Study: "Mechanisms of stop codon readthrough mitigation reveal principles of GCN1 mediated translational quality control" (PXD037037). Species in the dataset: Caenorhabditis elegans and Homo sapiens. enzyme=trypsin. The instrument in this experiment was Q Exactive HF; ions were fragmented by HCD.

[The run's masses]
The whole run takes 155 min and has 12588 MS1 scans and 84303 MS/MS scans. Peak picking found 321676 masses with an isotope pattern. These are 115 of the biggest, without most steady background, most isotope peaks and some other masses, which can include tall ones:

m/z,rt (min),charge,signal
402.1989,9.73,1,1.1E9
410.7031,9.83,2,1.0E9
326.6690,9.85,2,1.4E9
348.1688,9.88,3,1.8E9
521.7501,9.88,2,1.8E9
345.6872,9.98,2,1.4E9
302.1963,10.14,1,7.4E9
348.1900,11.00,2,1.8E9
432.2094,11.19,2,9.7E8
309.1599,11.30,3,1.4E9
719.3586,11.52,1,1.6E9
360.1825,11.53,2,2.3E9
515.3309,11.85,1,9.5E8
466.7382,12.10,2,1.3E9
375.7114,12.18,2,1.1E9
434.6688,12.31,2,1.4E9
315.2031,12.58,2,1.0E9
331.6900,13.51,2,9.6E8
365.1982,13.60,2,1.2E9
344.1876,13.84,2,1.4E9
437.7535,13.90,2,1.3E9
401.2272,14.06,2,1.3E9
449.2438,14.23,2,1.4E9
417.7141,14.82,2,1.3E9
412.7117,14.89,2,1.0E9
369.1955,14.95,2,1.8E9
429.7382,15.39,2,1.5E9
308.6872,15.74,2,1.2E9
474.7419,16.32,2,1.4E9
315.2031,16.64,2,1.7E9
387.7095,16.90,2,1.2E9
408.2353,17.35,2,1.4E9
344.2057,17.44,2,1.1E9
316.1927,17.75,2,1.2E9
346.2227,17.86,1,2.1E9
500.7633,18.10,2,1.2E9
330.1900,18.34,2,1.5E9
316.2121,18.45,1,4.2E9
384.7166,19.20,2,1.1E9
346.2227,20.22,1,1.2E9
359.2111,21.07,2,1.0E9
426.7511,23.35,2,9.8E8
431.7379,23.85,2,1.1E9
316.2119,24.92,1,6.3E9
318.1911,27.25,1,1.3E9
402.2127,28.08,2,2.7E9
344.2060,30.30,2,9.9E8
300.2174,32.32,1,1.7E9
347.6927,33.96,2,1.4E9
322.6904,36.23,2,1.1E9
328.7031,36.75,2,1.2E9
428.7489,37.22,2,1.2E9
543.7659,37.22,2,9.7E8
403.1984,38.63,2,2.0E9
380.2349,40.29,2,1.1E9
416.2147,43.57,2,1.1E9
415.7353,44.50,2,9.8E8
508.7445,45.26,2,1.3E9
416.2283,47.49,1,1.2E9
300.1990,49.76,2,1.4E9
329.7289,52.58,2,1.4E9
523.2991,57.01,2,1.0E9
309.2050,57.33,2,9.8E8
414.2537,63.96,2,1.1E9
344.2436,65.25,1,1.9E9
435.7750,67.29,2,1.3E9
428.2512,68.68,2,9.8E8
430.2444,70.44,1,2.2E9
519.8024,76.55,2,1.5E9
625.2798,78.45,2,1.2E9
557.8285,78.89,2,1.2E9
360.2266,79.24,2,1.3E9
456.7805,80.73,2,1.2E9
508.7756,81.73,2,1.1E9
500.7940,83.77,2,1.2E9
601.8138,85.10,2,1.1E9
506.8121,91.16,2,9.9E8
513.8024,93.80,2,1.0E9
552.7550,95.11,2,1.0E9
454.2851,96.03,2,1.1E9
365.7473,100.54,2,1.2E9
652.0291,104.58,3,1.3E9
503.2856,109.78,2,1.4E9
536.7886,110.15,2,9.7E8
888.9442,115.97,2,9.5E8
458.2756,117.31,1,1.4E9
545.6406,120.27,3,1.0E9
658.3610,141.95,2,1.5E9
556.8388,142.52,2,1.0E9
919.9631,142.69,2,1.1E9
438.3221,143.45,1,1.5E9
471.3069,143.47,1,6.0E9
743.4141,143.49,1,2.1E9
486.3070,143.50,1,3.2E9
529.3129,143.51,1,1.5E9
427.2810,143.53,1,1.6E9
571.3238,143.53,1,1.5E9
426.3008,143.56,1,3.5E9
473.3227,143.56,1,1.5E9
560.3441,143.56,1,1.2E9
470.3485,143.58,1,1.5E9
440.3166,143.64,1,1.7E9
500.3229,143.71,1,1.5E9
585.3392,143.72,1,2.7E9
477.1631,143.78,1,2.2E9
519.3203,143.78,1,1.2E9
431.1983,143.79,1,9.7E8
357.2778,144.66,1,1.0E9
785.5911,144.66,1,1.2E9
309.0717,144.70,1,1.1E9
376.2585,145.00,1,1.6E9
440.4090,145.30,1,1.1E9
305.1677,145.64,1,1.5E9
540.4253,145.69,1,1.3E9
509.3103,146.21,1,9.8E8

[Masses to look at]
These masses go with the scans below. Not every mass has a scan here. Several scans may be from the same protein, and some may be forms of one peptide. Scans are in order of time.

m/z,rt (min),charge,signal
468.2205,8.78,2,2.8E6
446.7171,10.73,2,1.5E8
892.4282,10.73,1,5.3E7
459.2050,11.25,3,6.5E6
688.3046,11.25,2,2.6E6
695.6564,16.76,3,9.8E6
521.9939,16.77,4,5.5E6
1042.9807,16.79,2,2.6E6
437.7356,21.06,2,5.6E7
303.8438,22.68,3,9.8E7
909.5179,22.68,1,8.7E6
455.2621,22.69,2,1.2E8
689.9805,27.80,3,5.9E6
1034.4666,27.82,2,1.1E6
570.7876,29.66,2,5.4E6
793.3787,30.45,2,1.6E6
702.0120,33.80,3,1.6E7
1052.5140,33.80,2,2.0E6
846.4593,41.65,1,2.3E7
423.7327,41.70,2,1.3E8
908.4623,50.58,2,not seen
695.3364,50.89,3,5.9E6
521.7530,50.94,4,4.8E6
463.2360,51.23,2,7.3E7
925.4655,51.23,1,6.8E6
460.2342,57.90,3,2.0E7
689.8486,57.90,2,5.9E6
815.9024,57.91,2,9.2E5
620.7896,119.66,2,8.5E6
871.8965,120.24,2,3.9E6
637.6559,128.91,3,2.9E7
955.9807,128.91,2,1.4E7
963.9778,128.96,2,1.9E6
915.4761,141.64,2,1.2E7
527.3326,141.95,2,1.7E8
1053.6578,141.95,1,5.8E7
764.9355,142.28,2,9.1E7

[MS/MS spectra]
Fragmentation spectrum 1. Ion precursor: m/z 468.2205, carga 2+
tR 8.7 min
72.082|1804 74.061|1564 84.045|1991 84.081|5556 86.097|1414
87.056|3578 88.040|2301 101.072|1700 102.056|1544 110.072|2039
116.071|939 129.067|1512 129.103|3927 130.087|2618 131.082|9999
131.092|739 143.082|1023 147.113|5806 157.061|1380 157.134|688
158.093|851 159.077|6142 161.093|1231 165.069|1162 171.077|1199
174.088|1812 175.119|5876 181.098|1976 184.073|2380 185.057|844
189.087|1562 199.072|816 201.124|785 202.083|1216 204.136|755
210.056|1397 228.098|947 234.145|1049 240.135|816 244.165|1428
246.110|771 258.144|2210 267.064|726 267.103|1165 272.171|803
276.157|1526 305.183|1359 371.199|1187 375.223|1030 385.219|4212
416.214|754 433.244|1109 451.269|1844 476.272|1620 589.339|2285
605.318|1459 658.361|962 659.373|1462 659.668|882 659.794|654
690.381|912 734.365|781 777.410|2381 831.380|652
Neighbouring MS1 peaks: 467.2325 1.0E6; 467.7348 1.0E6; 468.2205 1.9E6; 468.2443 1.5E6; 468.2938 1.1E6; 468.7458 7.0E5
Peak assignments: y1 +K = 147.113, y2 +E = 276.157, y3 +V = 375.223, y4 +T = 476.272, y5 +E = 605.318, y6 +E = 734.365, b2 +NS = 202.083, y1-H2O = 129.103, y1-NH3 = 130.087, y2-H2O = 258.144, b2-H2O = 184.073, b2-NH3 = 185.057, a1 = 87.056, a2 = 174.088, Imm-V = 72.082, Imm-T = 74.061, Imm-E-H2O = 84.045, Imm-K-NH3 = 84.081, Imm-E = 102.056
Rank 1: NSEETVEK
Estimated confidence: fairly confident
Protein: Small ribosomal subunit protein mS35 mitochondrial conserved domain-containing protein (mrps-35, Q9NEI6)

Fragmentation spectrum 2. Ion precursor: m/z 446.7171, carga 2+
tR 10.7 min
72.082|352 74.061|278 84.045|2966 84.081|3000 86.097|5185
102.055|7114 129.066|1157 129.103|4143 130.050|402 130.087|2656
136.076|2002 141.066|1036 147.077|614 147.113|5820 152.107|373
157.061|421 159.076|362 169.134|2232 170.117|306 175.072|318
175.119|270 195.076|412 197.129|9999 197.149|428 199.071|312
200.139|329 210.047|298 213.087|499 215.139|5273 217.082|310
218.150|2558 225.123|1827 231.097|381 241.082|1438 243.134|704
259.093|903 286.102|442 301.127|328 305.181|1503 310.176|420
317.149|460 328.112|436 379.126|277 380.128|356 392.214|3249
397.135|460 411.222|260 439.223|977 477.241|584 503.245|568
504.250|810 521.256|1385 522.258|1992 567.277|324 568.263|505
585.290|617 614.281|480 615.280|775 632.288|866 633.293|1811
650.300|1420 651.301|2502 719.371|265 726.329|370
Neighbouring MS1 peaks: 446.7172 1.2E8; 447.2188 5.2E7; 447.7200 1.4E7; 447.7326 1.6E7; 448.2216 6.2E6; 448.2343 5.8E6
Peak assignments: y1 +K = 147.113, y2 +A = 218.150, y3 +S = 305.181, y4 +S = 392.214, y5 +E = 521.256, y6 +E = 650.300, b2 +EL = 243.134, y1-H2O = 129.103, y1-NH3 = 130.087, y2-H2O = 200.139, y5-H2O = 503.245, y6-H2O = 632.288, b2-H2O = 225.123, a1 = 102.055, a2 = 215.139, internal SA-H2O = 141.066, internal SS-CO = 147.077, internal SS-H2O = 157.061, internal SA = 159.076, internal SS = 175.072, internal ES-H2O = 199.071, internal ES = 217.082, internal EE-CO = 231.097, internal EE-H2O = 241.082, internal EE = 259.093, Imm-E-H2O = 84.045, Imm-K-NH3 = 84.081, Imm-L/I = 86.097
Rank 1: ELEESSAK
Estimated confidence: confident
Protein: Myosin-4 (unc-54, P02566)

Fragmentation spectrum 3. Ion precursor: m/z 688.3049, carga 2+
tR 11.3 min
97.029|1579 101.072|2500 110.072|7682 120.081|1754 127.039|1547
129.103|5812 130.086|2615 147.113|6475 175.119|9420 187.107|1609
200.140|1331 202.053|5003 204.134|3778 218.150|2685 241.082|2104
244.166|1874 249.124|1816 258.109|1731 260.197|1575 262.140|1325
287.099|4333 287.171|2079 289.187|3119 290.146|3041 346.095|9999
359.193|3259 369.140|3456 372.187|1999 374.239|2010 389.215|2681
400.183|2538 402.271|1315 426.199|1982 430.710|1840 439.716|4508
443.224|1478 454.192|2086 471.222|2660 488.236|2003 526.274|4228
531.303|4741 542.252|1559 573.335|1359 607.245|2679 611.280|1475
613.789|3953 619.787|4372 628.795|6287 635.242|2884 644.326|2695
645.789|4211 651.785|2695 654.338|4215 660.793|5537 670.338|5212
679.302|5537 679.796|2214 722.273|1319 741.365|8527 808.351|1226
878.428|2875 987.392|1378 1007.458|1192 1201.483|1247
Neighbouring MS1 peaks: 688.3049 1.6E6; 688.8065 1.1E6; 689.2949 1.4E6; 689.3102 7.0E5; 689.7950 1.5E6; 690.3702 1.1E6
Peak assignments: y1 +R = 175.119, y2 +D = 290.146, y3 +V = 389.215, y4 +H = 526.274, y5 +Q = 654.338, y6 +S = 741.365, y7 +H = 878.428, y7²⁺ = 439.716, y8 +E = 1007.458, b2 +(pyro)-QE = 241.082, b3 +Q = 369.140, b5 +EH = 635.242, b6 +S = 722.273, b8 +QH = 987.392, b10 +VD = 1201.483, y3-NH3 = 372.187, y7-H2O²⁺ = 430.710, a5 = 607.245, precursor-H2O²⁺ = 679.302, precursor-NH3²⁺ = 679.796, Imm-Q = 101.072, Imm-H = 110.072
Rank 1: (pyro)-QEQEHSQHVDR
Estimated confidence: confident
Protein: Myosin-4 (unc-54, P02566)

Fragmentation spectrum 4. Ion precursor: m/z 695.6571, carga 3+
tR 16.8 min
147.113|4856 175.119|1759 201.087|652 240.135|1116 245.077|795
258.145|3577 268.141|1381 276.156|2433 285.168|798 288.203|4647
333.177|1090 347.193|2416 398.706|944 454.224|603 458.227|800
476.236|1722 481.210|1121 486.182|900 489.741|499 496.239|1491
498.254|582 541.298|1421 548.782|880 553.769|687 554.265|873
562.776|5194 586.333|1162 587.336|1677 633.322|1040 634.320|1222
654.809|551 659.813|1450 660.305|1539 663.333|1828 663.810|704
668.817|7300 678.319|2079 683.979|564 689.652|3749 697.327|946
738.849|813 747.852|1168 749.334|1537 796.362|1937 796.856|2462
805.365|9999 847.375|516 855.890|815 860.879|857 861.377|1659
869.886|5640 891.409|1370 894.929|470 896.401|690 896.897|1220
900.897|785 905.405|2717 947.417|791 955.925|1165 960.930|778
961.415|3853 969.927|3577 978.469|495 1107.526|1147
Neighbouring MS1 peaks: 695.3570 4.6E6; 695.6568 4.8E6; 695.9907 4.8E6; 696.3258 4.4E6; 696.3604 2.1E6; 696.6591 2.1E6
Peak assignments: y1 +K = 147.113, y2 +E = 276.156, y3 +A = 347.193, y4 +E = 476.236, y7 +GTD = 749.334, y9 +PD = 961.415, y9²⁺ = 481.210, y16²⁺ = 900.897, b2 +QR = 285.168, b6²⁺ = 398.706, b8²⁺ +QA = 498.254, b9²⁺ +E = 562.776, b11²⁺ +PD = 668.817, b12²⁺ +G = 697.327, b13²⁺ +T = 747.852, b14²⁺ +D = 805.365, b15²⁺ +E = 869.886, b16²⁺ +A = 905.405, b17²⁺ +E = 969.927, y2-H2O = 258.145, y4-H2O = 458.227, b2-NH3 = 268.141, b7-NH3²⁺ = 454.224, b8-NH3 = 978.469, b8-NH3²⁺ = 489.741, b9-NH3 = 1107.526, b9-H2O²⁺ = 553.769, b9-NH3²⁺ = 554.265, b11-H2O²⁺ = 659.813, b11-NH3²⁺ = 660.305, b13-H2O²⁺ = 738.849, b14-H2O²⁺ = 796.362, b14-NH3²⁺ = 796.856, b15-H2O²⁺ = 860.879, b15-NH3²⁺ = 861.377, b16-H2O²⁺ = 896.401, b16-NH3²⁺ = 896.897, precursor-H2O³⁺ = 689.652, internal AE = 201.087, internal DE = 245.077, internal PDGTD = 486.182
Rank 1: QRPREEQAEPDGTDEAEK
Estimated confidence: confident
Protein: Myosin-4 (unc-54, P02566)

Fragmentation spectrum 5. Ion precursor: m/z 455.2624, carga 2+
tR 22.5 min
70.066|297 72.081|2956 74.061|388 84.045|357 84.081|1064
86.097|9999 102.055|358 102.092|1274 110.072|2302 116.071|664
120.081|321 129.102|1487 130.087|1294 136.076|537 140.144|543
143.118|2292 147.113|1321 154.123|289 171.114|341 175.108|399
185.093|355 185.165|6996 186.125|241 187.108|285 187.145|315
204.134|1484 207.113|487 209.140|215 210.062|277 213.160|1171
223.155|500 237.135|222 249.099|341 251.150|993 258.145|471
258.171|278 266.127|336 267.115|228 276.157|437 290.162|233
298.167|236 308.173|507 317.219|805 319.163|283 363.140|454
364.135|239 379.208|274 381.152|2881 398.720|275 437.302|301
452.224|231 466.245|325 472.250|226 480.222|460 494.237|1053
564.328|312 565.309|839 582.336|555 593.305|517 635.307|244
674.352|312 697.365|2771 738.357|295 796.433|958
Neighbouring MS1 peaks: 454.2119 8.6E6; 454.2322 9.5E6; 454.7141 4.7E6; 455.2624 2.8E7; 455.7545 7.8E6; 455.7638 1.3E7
Peak assignments: y1 +K = 147.113, y2 +G = 204.134, y3 +L = 317.219, y5 +QH = 582.336, y6 +D = 697.365, y7 +V = 796.433, y7²⁺ = 398.720, b2 +LV = 213.160, b5 +DQH = 593.305, y1-H2O = 129.102, y1-NH3 = 130.087, y2-H2O = 186.125, y2-NH3 = 187.108, y5-NH3 = 565.309, a2 = 185.165, internal LG-CO = 143.118, internal LG = 171.114, internal HL-CO = 223.155, internal HL = 251.150, internal QH = 266.127, internal HLG = 308.173, internal QHL = 379.208, internal DQH = 381.152, internal VDQH = 480.222, internal DQHL = 494.237, Imm-V = 72.081, Imm-Q-NH3 = 84.045, Imm-K-NH3 = 84.081, Imm-L/I = 86.097, Imm-H = 110.072
Rank 1: LVDQHLGK
Estimated confidence: confident
Protein: Myosin-4 (unc-54, P02566)

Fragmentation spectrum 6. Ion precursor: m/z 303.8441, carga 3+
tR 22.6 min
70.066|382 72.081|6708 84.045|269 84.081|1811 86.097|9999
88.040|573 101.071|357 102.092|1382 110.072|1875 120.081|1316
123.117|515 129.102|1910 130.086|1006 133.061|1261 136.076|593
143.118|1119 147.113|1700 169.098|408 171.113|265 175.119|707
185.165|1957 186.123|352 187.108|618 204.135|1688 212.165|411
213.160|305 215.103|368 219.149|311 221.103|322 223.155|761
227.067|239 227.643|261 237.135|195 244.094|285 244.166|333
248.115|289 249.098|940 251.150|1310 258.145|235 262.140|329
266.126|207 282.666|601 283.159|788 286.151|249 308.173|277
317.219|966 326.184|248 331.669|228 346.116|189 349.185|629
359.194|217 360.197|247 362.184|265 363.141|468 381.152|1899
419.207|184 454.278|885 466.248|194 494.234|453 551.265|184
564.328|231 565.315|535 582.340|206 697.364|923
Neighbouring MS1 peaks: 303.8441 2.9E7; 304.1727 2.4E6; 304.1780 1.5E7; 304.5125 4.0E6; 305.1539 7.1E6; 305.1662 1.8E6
The same neutral mass as scan 5, in a different charge state and at about the same time. The peaks in common include scan 5's b2, y1, y2, y3, y5 and y6.
Peak assignments: y1 +K = 147.113, y2 +G = 204.135, y3 +L = 317.219, y4 +H = 454.278, y4²⁺ = 227.643, y5 +Q = 582.340, y6 +D = 697.364, y6²⁺ = 349.185, b2 +LV = 213.160, y1-H2O = 129.102, y1-NH3 = 130.086, y2-H2O = 186.123, y2-NH3 = 187.108, y5-NH3 = 565.315, y5-NH3²⁺ = 283.159, a2 = 185.165, internal LG-CO = 143.118, internal LG = 171.113, internal VD = 215.103, internal HL-CO = 223.155, internal DQ = 244.094, internal HL = 251.150, internal QH = 266.126, internal HLG = 308.173, internal DQH = 381.152, internal DQHL = 494.234, Imm-V = 72.081, Imm-Q-NH3 = 84.045, Imm-K-NH3 = 84.081, Imm-L/I = 86.097, Imm-D = 88.040, Imm-Q = 101.071, Imm-H = 110.072
Rank 1: LVDQHLGK
Estimated confidence: confident
Protein: Myosin-4 (unc-54, P02566)

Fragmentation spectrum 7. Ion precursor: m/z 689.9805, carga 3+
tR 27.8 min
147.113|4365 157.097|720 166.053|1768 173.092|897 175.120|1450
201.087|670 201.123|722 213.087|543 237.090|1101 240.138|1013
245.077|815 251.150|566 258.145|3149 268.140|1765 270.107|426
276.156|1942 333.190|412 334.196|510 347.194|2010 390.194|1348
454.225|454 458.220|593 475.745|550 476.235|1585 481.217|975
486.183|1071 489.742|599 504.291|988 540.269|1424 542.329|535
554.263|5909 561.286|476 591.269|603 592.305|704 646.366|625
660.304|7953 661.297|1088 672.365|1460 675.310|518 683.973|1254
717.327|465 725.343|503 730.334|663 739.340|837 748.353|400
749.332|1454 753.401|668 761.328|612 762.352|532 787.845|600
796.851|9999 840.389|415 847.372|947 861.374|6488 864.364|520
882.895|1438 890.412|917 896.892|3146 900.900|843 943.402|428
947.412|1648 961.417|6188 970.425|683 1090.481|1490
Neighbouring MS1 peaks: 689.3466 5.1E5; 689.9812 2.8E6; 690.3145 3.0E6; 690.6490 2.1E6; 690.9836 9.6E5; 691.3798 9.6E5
Compared with scan 4, the neutral mass is about 17.03 Da lighter. Shared peaks include that scan's y1, y2, y3, y4, y7, y9 and y16²⁺. Moved by the same mass, divided by the ion's charge: that scan's b2 to 268.140, b6²⁺ to 390.194, b8²⁺ to 489.742, b9²⁺ to 554.263, b11²⁺ to 660.304.
Peak assignments: y1 +K = 147.113, y2 +E = 276.156, y3 +A = 347.194, y4 +E = 476.235, y5 +D = 591.269, y7 +GT = 749.332, y8 +D = 864.364, y9 +P = 961.417, y16²⁺ = 900.900, b2 +(pyro)-QR = 268.140, b6²⁺ = 390.194, b7²⁺ +Q = 454.225, b8²⁺ +A = 489.742, b9²⁺ +E = 554.263, b11²⁺ +PD = 660.304, b13²⁺ +GT = 739.340, b14²⁺ +D = 796.851, b15²⁺ +E = 861.374, b16²⁺ +A = 896.892, y2-H2O = 258.145, y4-H2O = 458.220, y9-H2O = 943.402, b6-NH3 = 762.352, b7-NH3 = 890.412, b13-H2O²⁺ = 730.334, b14-H2O²⁺ = 787.845, precursor-H2O³⁺ = 683.973, internal AE-CO = 173.092, internal AE = 201.087, internal PD = 213.087, internal DE = 245.077, internal PDG = 270.107, internal PDGTD = 486.183
Rank 1: (pyro)-QRPREEQAEPDGTDEAEK
Estimated confidence: confident
Protein: Myosin-4 (unc-54, P02566)

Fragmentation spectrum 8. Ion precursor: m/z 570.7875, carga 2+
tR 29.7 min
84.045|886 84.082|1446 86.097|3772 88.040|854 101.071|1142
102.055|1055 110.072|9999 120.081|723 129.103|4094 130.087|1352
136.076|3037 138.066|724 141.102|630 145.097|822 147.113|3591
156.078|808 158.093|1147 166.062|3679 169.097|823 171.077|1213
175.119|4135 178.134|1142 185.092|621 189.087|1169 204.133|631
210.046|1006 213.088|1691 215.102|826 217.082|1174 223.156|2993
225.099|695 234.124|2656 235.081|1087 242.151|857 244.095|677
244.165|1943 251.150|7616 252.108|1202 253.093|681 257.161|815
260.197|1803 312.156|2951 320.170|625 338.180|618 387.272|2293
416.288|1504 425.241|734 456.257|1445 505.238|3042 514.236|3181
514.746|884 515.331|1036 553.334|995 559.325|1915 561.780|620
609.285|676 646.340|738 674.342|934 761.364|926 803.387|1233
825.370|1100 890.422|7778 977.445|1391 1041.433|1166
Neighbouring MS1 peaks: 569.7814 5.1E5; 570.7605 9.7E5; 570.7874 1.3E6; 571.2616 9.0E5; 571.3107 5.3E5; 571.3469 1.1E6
Peak assignments: y1 +R = 175.119, y3 +LV = 387.272, y5 +GD = 559.325, y6 +N(deam) = 674.342, y7 +E = 803.387, y8 +S = 890.422, y9²⁺ +H = 514.236, b2 +LH = 251.150, b3 +S = 338.180, y1-NH3 = 158.093, y2-NH3 = 257.161, y9-H2O²⁺ = 505.238, b3-H2O = 320.170, a2 = 223.156, precursor-H2O²⁺ = 561.780, internal SE-CO = 189.087, internal SE = 217.082, internal HS = 225.099, Imm-E-H2O = 84.045, Imm-L/I = 86.097, Imm-D = 88.040, Imm-E = 102.055, Imm-H = 110.072
Rank 1: LHSEN(deam)GDLVR
Estimated confidence: confident
Protein: Myosin-4 (unc-54, P02566)

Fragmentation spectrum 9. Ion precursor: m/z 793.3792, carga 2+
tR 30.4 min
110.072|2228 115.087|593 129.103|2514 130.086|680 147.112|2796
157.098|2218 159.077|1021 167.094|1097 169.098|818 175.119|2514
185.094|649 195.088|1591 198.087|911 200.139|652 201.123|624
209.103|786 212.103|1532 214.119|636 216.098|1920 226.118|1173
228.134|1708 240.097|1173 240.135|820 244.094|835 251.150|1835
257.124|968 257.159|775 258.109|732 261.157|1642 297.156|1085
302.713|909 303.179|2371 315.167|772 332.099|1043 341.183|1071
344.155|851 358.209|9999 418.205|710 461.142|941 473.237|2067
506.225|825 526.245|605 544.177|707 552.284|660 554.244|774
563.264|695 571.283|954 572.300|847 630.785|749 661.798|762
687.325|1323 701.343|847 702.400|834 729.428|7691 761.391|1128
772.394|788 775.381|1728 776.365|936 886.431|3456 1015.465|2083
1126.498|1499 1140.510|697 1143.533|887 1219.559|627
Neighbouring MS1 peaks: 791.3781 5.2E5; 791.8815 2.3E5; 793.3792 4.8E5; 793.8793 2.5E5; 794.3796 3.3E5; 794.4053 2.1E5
Peak assignments: y1 +K = 147.112, y2 +N = 261.157, y3 +P = 358.209, y4 +D = 473.237, y5 +V = 572.300, y6 +E = 701.343, y7 +A = 772.394, y9 +GG = 886.431, y10 +E = 1015.465, y11 +Q = 1143.533, b2 +VG = 157.098, b3 +A = 228.134, b4 +S = 315.167, b6 +QQ = 571.283, y1-NH3 = 130.086, y3-NH3 = 341.183, y11-NH3 = 1126.498, y11-H2O²⁺ = 563.264, b4-H2O = 297.156, a2 = 129.103, a3 = 200.139, internal AS = 159.077, internal SQ-H2O = 198.087, internal PN = 212.103, internal SQ = 216.098, internal QE-H2O = 240.097, internal EGG = 244.094, internal QQ = 257.124, internal QE = 258.109, internal SQQ = 344.155
Rank 1: VGASQQEGGAEVDPNK
Estimated confidence: confident
Protein: Myosin-4 (unc-54, P02566)

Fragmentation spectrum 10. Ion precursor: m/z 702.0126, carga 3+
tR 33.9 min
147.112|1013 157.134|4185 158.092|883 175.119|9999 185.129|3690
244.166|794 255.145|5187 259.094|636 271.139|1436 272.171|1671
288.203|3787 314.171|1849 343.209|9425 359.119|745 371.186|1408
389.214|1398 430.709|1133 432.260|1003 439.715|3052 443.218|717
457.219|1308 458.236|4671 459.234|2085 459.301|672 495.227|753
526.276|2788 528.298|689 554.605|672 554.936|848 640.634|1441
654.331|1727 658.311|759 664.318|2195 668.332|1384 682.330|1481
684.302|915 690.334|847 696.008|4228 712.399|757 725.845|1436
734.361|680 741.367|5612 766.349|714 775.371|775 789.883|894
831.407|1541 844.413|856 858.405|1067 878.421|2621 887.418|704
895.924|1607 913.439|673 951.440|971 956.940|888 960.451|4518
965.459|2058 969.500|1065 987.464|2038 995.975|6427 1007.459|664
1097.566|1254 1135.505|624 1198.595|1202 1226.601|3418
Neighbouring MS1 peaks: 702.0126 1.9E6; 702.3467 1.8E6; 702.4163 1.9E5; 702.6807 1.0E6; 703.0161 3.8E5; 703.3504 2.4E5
Relative to scan 3, the neutral mass is about 728.42 Da heavier. Shared peaks include that scan's y1, y3, y4, y5, y6, y7, y7²⁺ and y8. Shifted by that mass: that scan's b2 to 969.500 (b8 here), b3 to 1097.566 (b9 here).
Peak assignments: y1 +R = 175.119, y3 +VD = 389.214, y4 +H = 526.276, y5 +Q = 654.331, y6 +S = 741.367, y6²⁺ = 371.186, y7 +H = 878.421, y7²⁺ = 439.715, y8 +E = 1007.459, y9 +Q = 1135.505, y13²⁺ = 831.407, y14²⁺ +E = 895.924, y15²⁺ +E = 960.451, y15³⁺ = 640.634, y16²⁺ +A = 995.975, y16³⁺ = 664.318, b2 +LA = 185.129, b3 +E = 314.171, b4 +E = 443.218, b6 +LR = 712.399, b8 +QE = 969.500, b9 +Q = 1097.566, b10 +E = 1226.601, b11²⁺ +H = 682.330, b12²⁺ +S = 725.845, b13²⁺ +Q = 789.883, b14²⁺ +H = 858.405, b16²⁺ +VD = 965.459, y1-NH3 = 158.092, y7-H2O²⁺ = 430.709, y8-H2O²⁺ = 495.227, y12-NH3²⁺ = 766.349, y14-NH3²⁺ = 887.418, y15-H2O²⁺ = 951.440, y16-NH3²⁺ = 987.464, b16-NH3²⁺ = 956.940, a2 = 157.134, precursor-H2O³⁺ = 696.008, internal EE = 259.094
Rank 1: LAEELRQEQEHSQHVDR
Estimated confidence: confident
Protein: Myosin-4 (unc-54, P02566)

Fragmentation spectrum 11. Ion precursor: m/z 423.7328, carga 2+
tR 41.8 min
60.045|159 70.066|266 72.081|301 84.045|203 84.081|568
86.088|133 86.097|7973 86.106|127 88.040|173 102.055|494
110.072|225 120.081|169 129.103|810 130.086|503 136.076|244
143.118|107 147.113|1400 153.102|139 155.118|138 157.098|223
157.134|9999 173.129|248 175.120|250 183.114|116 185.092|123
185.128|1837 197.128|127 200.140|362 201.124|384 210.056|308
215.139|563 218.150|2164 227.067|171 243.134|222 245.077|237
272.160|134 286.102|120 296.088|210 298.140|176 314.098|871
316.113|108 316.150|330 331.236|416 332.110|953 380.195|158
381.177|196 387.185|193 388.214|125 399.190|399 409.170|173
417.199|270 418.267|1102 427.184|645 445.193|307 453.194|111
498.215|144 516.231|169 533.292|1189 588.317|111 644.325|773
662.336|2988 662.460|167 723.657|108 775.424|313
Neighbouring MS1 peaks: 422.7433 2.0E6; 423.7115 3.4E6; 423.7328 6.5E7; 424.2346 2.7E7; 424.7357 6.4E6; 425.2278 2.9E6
Peak assignments: y1 +K = 147.113, y2 +A = 218.150, y3 +L = 331.236, y4 +S = 418.267, y5 +D = 533.292, y6 +E = 662.336, y7 +L = 775.424, y7²⁺ = 388.214, b2 +AL = 185.128, b5 +EDS = 516.231, y1-H2O = 129.103, y1-NH3 = 130.086, y2-H2O = 200.140, y2-NH3 = 201.124, y6-H2O = 644.325, b5-H2O = 498.215, a2 = 157.134, internal LE-CO = 215.139, internal ED-H2O = 227.067, internal LE = 243.134, internal ED = 245.077, internal SLA = 272.160, internal DSL-H2O = 298.140, internal EDS-H2O = 314.098, internal DSL = 316.150, internal EDS = 332.110, internal DSLA = 387.185, internal LEDS = 445.193, Imm-S = 60.045, Imm-E-H2O = 84.045, Imm-K-NH3 = 84.081, Imm-L/I = 86.097, Imm-D = 88.040, Imm-E = 102.055
Rank 1: ALEDSLAK
Estimated confidence: confident
Protein: Myosin-4 (unc-54, P02566)

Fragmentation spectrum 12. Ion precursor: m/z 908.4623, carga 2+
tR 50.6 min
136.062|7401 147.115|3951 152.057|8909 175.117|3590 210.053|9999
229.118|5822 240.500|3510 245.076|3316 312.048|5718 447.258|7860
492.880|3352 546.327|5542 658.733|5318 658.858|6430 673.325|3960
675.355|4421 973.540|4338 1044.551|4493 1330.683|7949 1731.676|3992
Peak assignments: y1 +K = 147.115, y3 +NK(cm) = 447.258, y4 +V = 546.327, y5 +E = 675.355, y8 +AQV = 973.540, y9 +A = 1044.551, y13 = 1330.683, b2 +LD = 229.118, internal DE = 245.076
Rank 1: LDEQGGATAAQVEVNK(cm)K
Estimated confidence: leaning
Protein: Myosin-4 (unc-54, P02566), if the peptide is right

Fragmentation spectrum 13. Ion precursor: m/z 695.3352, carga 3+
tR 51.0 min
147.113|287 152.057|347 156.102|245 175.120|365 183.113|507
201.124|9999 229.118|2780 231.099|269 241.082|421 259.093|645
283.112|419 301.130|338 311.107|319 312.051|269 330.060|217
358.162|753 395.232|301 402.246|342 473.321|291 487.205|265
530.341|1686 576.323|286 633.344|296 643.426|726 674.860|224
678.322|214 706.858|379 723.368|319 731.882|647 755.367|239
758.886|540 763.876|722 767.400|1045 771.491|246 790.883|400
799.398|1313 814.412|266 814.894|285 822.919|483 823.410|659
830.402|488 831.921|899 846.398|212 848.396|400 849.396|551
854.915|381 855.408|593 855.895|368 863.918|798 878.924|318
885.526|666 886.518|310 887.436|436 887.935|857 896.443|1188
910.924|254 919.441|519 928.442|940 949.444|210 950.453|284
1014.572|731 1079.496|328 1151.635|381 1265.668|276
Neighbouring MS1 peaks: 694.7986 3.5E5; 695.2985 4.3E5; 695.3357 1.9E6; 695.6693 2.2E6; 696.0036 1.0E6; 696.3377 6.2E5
Peak assignments: y1 +K = 147.113, y4 +GLR = 473.321, y5 +G = 530.341, y6 +L = 643.426, y7 +Q = 771.491, y8 +N = 885.526, y9 +E = 1014.572, y10 +H = 1151.635, y10²⁺ = 576.323, y11 +N = 1265.668, y11²⁺ = 633.344, y12²⁺ +M(ox) = 706.858, y13²⁺ +N = 763.876, y14²⁺ +A = 799.398, y15²⁺ +E = 863.918, y16²⁺ +E = 928.442, b2 +DL = 229.118, b3 +E = 358.162, b4 +E = 487.205, y12-CH4SO²⁺ = 674.860, y13-CH4SO²⁺ = 731.882, y13-NH3²⁺ = 755.367, y14-CH4SO²⁺ = 767.400, y14-NH3²⁺ = 790.883, y15-CH4SO²⁺ = 831.921, y15-H2O²⁺ = 854.915, y15-NH3²⁺ = 855.408, y16-CH4SO²⁺ = 896.443, y16-H2O²⁺ = 919.441, a2 = 201.124, internal EE-CO = 231.099, internal EE-H2O = 241.082, internal EE = 259.093
Rank 1: DLEEANM(ox)NHENQLGGLRK
Estimated confidence: confident
Protein: Myosin-4 (unc-54, P02566)

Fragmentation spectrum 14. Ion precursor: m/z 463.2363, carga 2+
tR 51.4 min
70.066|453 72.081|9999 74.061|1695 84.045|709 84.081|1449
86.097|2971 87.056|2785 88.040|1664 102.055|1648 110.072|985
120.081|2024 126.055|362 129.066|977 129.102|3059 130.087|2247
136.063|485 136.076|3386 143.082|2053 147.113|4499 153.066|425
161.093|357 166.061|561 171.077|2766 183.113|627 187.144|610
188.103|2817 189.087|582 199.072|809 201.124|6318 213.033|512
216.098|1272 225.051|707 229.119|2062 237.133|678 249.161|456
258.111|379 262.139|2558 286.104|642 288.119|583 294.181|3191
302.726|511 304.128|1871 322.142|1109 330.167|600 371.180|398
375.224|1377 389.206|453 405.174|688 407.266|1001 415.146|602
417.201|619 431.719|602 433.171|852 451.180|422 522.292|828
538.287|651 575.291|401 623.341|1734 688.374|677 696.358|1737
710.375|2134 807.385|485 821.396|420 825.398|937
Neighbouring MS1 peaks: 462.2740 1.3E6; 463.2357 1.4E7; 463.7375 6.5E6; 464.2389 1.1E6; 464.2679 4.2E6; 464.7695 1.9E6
Peak assignments: y1 +K = 147.113, y2 +F = 294.181, y3 +L = 407.266, y4 +D = 522.292, y5 +T = 623.341, y6 +S = 710.375, b2 +NT = 216.098, y1-H2O = 129.102, y1-NH3 = 130.087, b2-NH3 = 199.072, b3-NH3 = 286.104, a1 = 87.056, a2 = 188.103, internal TDL = 330.167, internal STDL = 417.201, Imm-T = 74.061, Imm-K-NH3 = 84.081, Imm-L/I = 86.097, Imm-D = 88.040, Imm-F = 120.081
Rank 1: NTSTDLFK
Estimated confidence: fairly confident
Not ruled out: NTSTEVFK (doubtful)
The evidence is split between these peptides.
Protein: Myosin-4 (unc-54, P02566)

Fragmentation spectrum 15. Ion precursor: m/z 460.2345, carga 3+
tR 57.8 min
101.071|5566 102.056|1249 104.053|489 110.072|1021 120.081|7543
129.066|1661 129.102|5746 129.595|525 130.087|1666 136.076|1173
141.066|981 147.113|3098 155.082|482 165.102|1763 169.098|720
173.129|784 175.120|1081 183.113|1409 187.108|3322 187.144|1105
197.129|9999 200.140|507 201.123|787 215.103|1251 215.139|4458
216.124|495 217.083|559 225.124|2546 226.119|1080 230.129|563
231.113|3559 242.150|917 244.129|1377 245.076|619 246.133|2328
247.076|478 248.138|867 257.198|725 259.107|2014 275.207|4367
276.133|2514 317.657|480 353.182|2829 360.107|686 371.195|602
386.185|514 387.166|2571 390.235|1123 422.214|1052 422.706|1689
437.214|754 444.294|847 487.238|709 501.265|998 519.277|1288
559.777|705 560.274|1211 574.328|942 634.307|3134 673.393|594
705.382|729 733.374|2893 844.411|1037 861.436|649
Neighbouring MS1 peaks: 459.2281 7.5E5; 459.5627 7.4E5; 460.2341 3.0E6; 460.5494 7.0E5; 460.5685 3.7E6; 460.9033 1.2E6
Peak assignments: y1 +K = 147.113, y2 +K = 275.207, y3 +D = 390.235, y4 +E = 519.277, y5 +D = 634.307, y5²⁺ = 317.657, y6 +V = 733.374, y7 +Q = 861.436, b3 +ELQ = 371.195, y1-H2O = 129.102, y1-NH3 = 130.087, y2-H2O = 257.198, y2-NH3²⁺ = 129.595, y3-NH3²⁺ = 187.108, y4-H2O = 501.265, y7-NH3 = 844.411, y7-H2O²⁺ = 422.214, y7-NH3²⁺ = 422.706, y9-H2O²⁺ = 559.777, y9-NH3²⁺ = 560.274, b2-H2O = 225.124, b3-H2O = 353.182, a1 = 102.056, a2 = 215.139, internal VD = 215.103, internal DE-CO = 217.083, internal LQ = 242.150, internal DK = 244.129, internal DE = 245.076, internal QF-CO = 248.138, internal QF = 276.133, internal DED = 360.107, Imm-Q = 101.071, Imm-F = 120.081
Rank 1: ELQFQVDEDKK
Estimated confidence: confident
Protein: Myosin-4 (unc-54, P02566)

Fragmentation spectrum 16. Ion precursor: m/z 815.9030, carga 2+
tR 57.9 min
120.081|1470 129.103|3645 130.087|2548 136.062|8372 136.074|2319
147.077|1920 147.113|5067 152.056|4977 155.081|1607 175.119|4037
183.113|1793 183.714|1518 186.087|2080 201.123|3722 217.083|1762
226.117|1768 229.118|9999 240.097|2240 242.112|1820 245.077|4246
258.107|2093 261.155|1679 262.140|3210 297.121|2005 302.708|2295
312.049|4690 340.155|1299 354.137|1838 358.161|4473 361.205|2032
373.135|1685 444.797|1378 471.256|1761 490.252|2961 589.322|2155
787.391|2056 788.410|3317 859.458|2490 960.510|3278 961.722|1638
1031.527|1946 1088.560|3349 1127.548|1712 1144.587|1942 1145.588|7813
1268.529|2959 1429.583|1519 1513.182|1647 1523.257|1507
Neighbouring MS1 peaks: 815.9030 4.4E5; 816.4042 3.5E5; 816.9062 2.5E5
Peak assignments: y1 +K = 147.113, y2 +N(deam) = 262.140, y3 +V = 361.205, y4 +E = 490.252, y5 +V = 589.322, y7 +AQ = 788.410, y8 +A = 859.458, y9 +T = 960.510, y10 +A = 1031.527, y11 +G = 1088.560, y12 +G = 1145.588, b2 +LD = 229.118, b3 +E = 358.161, y1-H2O = 129.103, y1-NH3 = 130.087, y12-H2O = 1127.548, b3-H2O = 340.155, a2 = 201.123, internal QG = 186.087, internal DE-CO = 217.083, internal EQ-H2O = 240.097, internal DE = 245.077, internal EQ = 258.107, internal DEQ = 373.135
Rank 1: LDEQGGATAAQVEVN(deam)K
Estimated confidence: confident
Protein: Myosin-4 (unc-54, P02566)

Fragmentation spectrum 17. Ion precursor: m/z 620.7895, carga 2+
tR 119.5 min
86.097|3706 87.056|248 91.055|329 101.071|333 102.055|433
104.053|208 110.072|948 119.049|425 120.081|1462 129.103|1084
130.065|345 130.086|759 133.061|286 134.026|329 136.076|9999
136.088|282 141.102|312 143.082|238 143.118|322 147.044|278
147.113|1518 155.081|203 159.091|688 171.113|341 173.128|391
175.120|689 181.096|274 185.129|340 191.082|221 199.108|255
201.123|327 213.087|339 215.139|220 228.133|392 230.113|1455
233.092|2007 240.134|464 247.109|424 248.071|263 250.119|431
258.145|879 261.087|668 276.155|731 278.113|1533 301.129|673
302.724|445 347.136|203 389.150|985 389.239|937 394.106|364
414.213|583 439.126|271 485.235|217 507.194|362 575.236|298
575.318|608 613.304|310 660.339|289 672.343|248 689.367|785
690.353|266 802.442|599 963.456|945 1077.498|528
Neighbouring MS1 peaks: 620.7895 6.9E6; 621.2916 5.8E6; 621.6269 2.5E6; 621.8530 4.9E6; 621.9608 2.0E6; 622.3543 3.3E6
Peak assignments: y1 +K = 147.113, y2 +E = 276.155, y3 +L = 389.239, y4 +W = 575.318, y7 +C(cam)LN(deam) = 963.456, y8 +N = 1077.498, b2 +YN = 278.113, y1-H2O = 129.103, y1-NH3 = 130.086, y2-H2O = 258.145, b2-NH3 = 261.087, a2 = 250.119, internal C(cam)LN(deam) = 389.150, Imm-L/I = 86.097, Imm-N = 87.056, Imm-E = 102.055, Imm-Y = 136.076, Imm-W = 159.091
Rank 1: YNC(cam)LN(deam)WLEK
Estimated confidence: tentative
Not ruled out: YN(deam)C(cam)LNWLEK (doubtful)
The fragments leave the site open.
Protein: Myosin-4 (unc-54, P02566) (or a close relative)

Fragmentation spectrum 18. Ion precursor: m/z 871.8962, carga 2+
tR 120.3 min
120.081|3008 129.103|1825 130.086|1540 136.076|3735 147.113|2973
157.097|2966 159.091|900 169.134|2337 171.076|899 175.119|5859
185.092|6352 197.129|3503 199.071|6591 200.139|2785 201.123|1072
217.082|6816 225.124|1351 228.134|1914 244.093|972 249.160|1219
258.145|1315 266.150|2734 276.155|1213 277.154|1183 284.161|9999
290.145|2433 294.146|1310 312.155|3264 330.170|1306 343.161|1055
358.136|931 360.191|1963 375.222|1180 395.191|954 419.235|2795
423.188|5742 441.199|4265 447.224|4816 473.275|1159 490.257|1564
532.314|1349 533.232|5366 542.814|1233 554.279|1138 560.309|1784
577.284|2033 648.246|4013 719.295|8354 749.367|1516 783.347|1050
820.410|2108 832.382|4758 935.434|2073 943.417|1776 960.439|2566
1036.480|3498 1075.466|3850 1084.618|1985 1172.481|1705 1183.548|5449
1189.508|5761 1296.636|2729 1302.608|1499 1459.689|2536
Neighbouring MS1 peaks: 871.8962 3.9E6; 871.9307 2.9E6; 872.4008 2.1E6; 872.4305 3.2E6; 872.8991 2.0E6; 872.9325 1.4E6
Peak assignments: y1 +R = 175.119, y2 +D = 290.145, y4 +NE = 533.232, y6 +AD = 719.295, y7 +L = 832.382, y8 +Q = 960.439, y9 +D = 1075.466, y10 +N = 1189.508, b2 +(pyro)-QL = 225.124, b3 +S = 312.155, b4 +E = 441.199, b5 +L = 554.279, b7 +ND = 783.347, y8-NH3 = 943.417, y10-NH3 = 1172.481, b3-H2O = 294.146, b4-H2O = 423.188, a2 = 197.129, a3 = 284.161, internal SE-H2O = 199.071, internal LN-CO = 200.139, internal LS = 201.123, internal SE = 217.082, internal LN = 228.134, internal DQ = 244.093, internal LND = 343.161, internal NDQ = 358.136
Rank 1: (pyro)-QLSELNDQLADNEDR
Estimated confidence: confident
Protein: Myosin-4 (unc-54, P02566)
Another precursor seems to contribute: SPVYLFTDATASDVEK, charge 2, m/z 871.93; its peaks: y1 = 147.113, b2 = 185.092, y2 = 276.155, y3 = 375.222, b4 = 447.224, b5 = 560.309, y5 = 577.284, y7 = 749.367, y8 = 820.410, y9 = 935.434, y10 = 1036.480, y11 = 1183.548, y12 = 1296.636, y13 = 1459.689

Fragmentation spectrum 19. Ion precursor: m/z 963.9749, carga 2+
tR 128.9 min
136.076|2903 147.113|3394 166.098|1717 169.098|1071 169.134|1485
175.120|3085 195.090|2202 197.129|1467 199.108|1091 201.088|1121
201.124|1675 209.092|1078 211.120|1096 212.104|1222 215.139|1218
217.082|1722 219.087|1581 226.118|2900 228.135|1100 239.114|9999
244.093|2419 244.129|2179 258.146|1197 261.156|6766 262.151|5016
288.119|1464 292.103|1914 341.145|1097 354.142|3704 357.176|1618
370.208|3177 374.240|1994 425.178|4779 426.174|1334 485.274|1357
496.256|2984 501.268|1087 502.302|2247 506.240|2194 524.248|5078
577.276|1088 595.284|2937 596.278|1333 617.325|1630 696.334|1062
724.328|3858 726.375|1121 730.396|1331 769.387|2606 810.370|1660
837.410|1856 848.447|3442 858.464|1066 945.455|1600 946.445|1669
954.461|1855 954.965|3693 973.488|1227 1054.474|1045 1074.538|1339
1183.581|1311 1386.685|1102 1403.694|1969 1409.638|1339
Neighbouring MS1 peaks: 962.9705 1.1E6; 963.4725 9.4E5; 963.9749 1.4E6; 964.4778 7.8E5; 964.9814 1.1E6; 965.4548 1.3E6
Peak assignments: -
Rank 1: no confident match

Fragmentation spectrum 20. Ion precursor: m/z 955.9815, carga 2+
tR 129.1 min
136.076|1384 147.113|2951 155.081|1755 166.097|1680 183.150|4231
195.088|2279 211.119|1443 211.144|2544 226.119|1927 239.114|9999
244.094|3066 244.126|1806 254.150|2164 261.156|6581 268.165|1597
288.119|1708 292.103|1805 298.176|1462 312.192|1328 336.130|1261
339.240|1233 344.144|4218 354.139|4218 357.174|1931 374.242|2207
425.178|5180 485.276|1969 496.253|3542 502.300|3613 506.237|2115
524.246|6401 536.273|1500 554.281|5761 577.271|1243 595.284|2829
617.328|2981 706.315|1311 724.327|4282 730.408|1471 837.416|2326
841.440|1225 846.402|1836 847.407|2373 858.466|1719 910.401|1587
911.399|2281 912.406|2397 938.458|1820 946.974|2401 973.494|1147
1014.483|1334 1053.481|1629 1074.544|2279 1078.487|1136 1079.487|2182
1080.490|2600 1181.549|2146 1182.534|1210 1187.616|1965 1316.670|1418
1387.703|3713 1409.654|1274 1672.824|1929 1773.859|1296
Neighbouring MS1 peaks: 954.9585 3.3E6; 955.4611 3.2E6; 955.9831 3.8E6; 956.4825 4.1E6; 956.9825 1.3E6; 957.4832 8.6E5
Peak assignments: y1 +K = 147.113, y2 +N = 261.156, y3 +L = 374.242, y4 +Q = 502.300, y5 +D = 617.328, y6 +L = 730.408, y7 +Q = 858.466, y8 +D = 973.494, y9 +T = 1074.544, y10 +L = 1187.616, y11 +E = 1316.670, y12 +A = 1387.703, y15 +DAV = 1672.824, b2 +HT = 239.114, b3 +D = 354.139, b4 +A = 425.178, b5 +V = 524.246, b6 +A = 595.284, b7 +E = 724.327, b8 +L = 837.416, b9 +T = 938.458, b10 +D = 1053.481, b11 +Q = 1181.549, b13 +LD = 1409.654, y2-NH3 = 244.126, y4-NH3 = 485.276, y7-NH3 = 841.440, b3-H2O = 336.130, b5-H2O = 506.237, b6-H2O = 577.271, b7-H2O = 706.315, a2 = 211.119, a5 = 496.253, precursor-H2O²⁺ = 946.974, internal DQ = 244.094, internal TDA = 288.119, internal DQL = 357.174
Rank 1: HTDAVAELTDQLDQLNK
Estimated confidence: confident
Protein: Myosin-4 (unc-54, P02566)

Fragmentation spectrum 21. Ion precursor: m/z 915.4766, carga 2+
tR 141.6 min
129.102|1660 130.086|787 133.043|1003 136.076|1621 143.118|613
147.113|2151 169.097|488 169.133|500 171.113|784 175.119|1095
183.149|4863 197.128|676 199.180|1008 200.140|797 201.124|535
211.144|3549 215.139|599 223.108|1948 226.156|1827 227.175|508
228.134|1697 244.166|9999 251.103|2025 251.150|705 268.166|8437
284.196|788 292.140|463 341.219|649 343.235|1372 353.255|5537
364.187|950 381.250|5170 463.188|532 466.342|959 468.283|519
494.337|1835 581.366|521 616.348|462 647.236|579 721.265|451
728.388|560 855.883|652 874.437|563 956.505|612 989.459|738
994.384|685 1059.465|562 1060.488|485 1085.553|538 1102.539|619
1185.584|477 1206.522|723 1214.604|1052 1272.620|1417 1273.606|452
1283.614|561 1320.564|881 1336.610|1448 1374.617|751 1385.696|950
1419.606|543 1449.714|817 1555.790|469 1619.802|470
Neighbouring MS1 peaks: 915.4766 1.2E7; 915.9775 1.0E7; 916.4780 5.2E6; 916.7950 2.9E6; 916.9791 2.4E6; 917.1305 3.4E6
Peak assignments: y1 +K = 147.113, y2 +P = 244.166, y3 +V = 343.235, y5 +C(cam)I = 616.348, y7 +EE = 874.437, y8 +D = 989.459, y9 +L = 1102.539, y11 +SM(ox) = 1336.610, y12 +I = 1449.714, y14 +GI = 1619.802, b2 +PL = 211.144, b3 +G = 268.166, b4 +I = 381.250, b5 +I = 494.337, b6 +S = 581.366, b9 +M(ox)LD = 956.505, b10 +E = 1085.553, b11 +E = 1214.604, b12 +C(cam) = 1374.617, y1-H2O = 129.102, y1-NH3 = 130.086, y2-H2O = 226.156, y10-CH4SO = 1185.584, y11-CH4SO = 1272.620, y12-CH4SO = 1385.696, a2 = 183.149, a4 = 353.255, a5 = 466.342, internal LG-CO = 143.118, internal VP-CO = 169.133, internal LG = 171.113, internal VP = 197.128, internal II-CO = 199.180, internal IS = 201.124, internal II = 227.175, internal LGI = 284.196, internal SM(ox)LD = 463.188, Imm-C(cam) = 133.043
Rank 1: PLGIISM(ox)LDEEC(cam)IVPK
Estimated confidence: confident
Protein: Myosin-4 (unc-54, P02566) (or a close relative)

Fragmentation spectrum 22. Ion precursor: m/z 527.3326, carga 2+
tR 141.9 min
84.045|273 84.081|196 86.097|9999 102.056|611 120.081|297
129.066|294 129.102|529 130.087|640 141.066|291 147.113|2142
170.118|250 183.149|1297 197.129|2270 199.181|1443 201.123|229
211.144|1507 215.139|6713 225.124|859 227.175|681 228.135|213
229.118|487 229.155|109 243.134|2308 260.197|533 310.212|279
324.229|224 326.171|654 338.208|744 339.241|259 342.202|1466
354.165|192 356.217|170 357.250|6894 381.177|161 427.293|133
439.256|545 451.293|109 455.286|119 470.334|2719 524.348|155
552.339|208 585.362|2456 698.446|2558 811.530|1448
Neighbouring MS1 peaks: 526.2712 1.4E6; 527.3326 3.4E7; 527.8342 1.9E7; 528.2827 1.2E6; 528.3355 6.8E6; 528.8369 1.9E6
Peak assignments: y1 +K = 147.113, y2 +I = 260.197, y3 +P = 357.250, y4 +L = 470.334, y5 +D = 585.362, y6 +L = 698.446, y7 +L = 811.530, b2 +EL = 243.134, b3 +L = 356.217, y1-H2O = 129.102, y1-NH3 = 130.087, y3-H2O = 339.241, b2-H2O = 225.124, b3-H2O = 338.208, b4-H2O = 451.293, a1 = 102.056, a2 = 215.139, internal LP-CO = 183.149, internal LL-CO = 199.181, internal LD-CO = 201.123, internal LP = 211.144, internal LL = 227.175, internal LD = 229.118, internal LPI = 324.229, internal DLP = 326.171, internal LLD = 342.202, internal LDLP = 439.256, internal LLLD = 455.286, Imm-E-H2O = 84.045, Imm-K-NH3 = 84.081, Imm-L/I = 86.097
Rank 1: ELLLDLPIK
Estimated confidence: confident
Protein: Myosin-4 (unc-54, P02566)

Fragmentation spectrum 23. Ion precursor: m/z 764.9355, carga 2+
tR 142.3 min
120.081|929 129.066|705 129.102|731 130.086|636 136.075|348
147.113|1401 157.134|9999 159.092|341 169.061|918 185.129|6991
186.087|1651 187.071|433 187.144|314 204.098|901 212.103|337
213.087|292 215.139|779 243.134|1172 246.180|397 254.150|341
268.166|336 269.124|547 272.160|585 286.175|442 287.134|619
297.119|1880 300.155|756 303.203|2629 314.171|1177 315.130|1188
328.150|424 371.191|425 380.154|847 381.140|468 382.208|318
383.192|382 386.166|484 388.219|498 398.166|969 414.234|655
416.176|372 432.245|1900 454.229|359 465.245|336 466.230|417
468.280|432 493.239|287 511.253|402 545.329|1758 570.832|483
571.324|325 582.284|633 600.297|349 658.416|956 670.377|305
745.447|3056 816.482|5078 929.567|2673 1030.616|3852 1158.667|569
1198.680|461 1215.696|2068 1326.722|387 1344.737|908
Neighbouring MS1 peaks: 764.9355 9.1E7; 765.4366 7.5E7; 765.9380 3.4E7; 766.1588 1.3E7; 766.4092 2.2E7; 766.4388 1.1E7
Peak assignments: -
Rank 1: unassigned

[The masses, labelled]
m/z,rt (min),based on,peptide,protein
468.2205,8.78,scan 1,NSEETVEK,mrps-35
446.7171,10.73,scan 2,ELEESSAK,unc-54
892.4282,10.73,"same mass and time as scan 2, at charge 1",ELEESSAK,unc-54
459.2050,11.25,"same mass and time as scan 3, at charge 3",(pyro)-QEQEHSQHVDR,unc-54
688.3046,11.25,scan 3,(pyro)-QEQEHSQHVDR,unc-54
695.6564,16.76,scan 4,QRPREEQAEPDGTDEAEK,unc-54
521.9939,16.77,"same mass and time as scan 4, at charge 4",QRPREEQAEPDGTDEAEK,unc-54
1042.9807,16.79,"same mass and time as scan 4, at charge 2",QRPREEQAEPDGTDEAEK,unc-54
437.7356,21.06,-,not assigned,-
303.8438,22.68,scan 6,LVDQHLGK,unc-54
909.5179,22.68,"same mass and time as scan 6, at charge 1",LVDQHLGK,unc-54
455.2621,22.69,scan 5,LVDQHLGK,unc-54
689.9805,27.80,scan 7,(pyro)-QRPREEQAEPDGTDEAEK,unc-54
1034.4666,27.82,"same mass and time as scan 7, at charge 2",(pyro)-QRPREEQAEPDGTDEAEK,unc-54
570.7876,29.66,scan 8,LHSEN(deam)GDLVR,unc-54
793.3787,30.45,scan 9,VGASQQEGGAEVDPNK,unc-54
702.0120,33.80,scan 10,LAEELRQEQEHSQHVDR,unc-54
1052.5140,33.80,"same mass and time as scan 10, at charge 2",LAEELRQEQEHSQHVDR,unc-54
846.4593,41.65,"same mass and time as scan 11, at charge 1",ALEDSLAK,unc-54
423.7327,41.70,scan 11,ALEDSLAK,unc-54
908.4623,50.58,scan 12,LDEQGGATAAQVEVNK(cm)K (uncertain),"unc-54, if the peptide is right"
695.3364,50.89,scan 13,DLEEANM(ox)NHENQLGGLRK,unc-54
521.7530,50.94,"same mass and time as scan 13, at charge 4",DLEEANM(ox)NHENQLGGLRK,unc-54
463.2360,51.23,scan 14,NTSTDLFK,unc-54
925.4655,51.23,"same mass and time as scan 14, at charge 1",NTSTDLFK,unc-54
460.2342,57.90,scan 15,ELQFQVDEDKK,unc-54
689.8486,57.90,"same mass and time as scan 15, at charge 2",ELQFQVDEDKK,unc-54
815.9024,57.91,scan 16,LDEQGGATAAQVEVN(deam)K,unc-54
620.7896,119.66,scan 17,YNC(cam)LN(deam)WLEK (site uncertain),unc-54 (or a close relative)
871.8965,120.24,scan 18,(pyro)-QLSELNDQLADNEDR,unc-54
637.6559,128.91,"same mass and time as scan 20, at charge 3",HTDAVAELTDQLDQLNK,unc-54
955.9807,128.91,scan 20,HTDAVAELTDQLDQLNK,unc-54
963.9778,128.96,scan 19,not assigned,-
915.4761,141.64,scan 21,PLGIISM(ox)LDEEC(cam)IVPK,unc-54 (or a close relative)
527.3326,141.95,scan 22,ELLLDLPIK,unc-54
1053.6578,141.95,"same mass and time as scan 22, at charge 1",ELLLDLPIK,unc-54
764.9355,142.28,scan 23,not assigned,-

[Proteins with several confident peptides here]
- Scans 2, 3, 4, 5, 6, 7, 8, 9, 10, 11, 13, 14, 15, 16, 17, 18, 20, 21 and 22: 17 peptides of Myosin-4 (unc-54, P02566). These scans cover residues 194-209, 298-306, 364-381, 526-541, 551-558, 588-596, 867-874, 881-888, 927-941, 1159-1174, 1186-1203, 1205-1221, 1289-1298, 1485-1492, 1774-1790 and 1858-1868 of its 1963 residues. 2 of the peptides could also come from a close relative. Scan 12 may belong here too.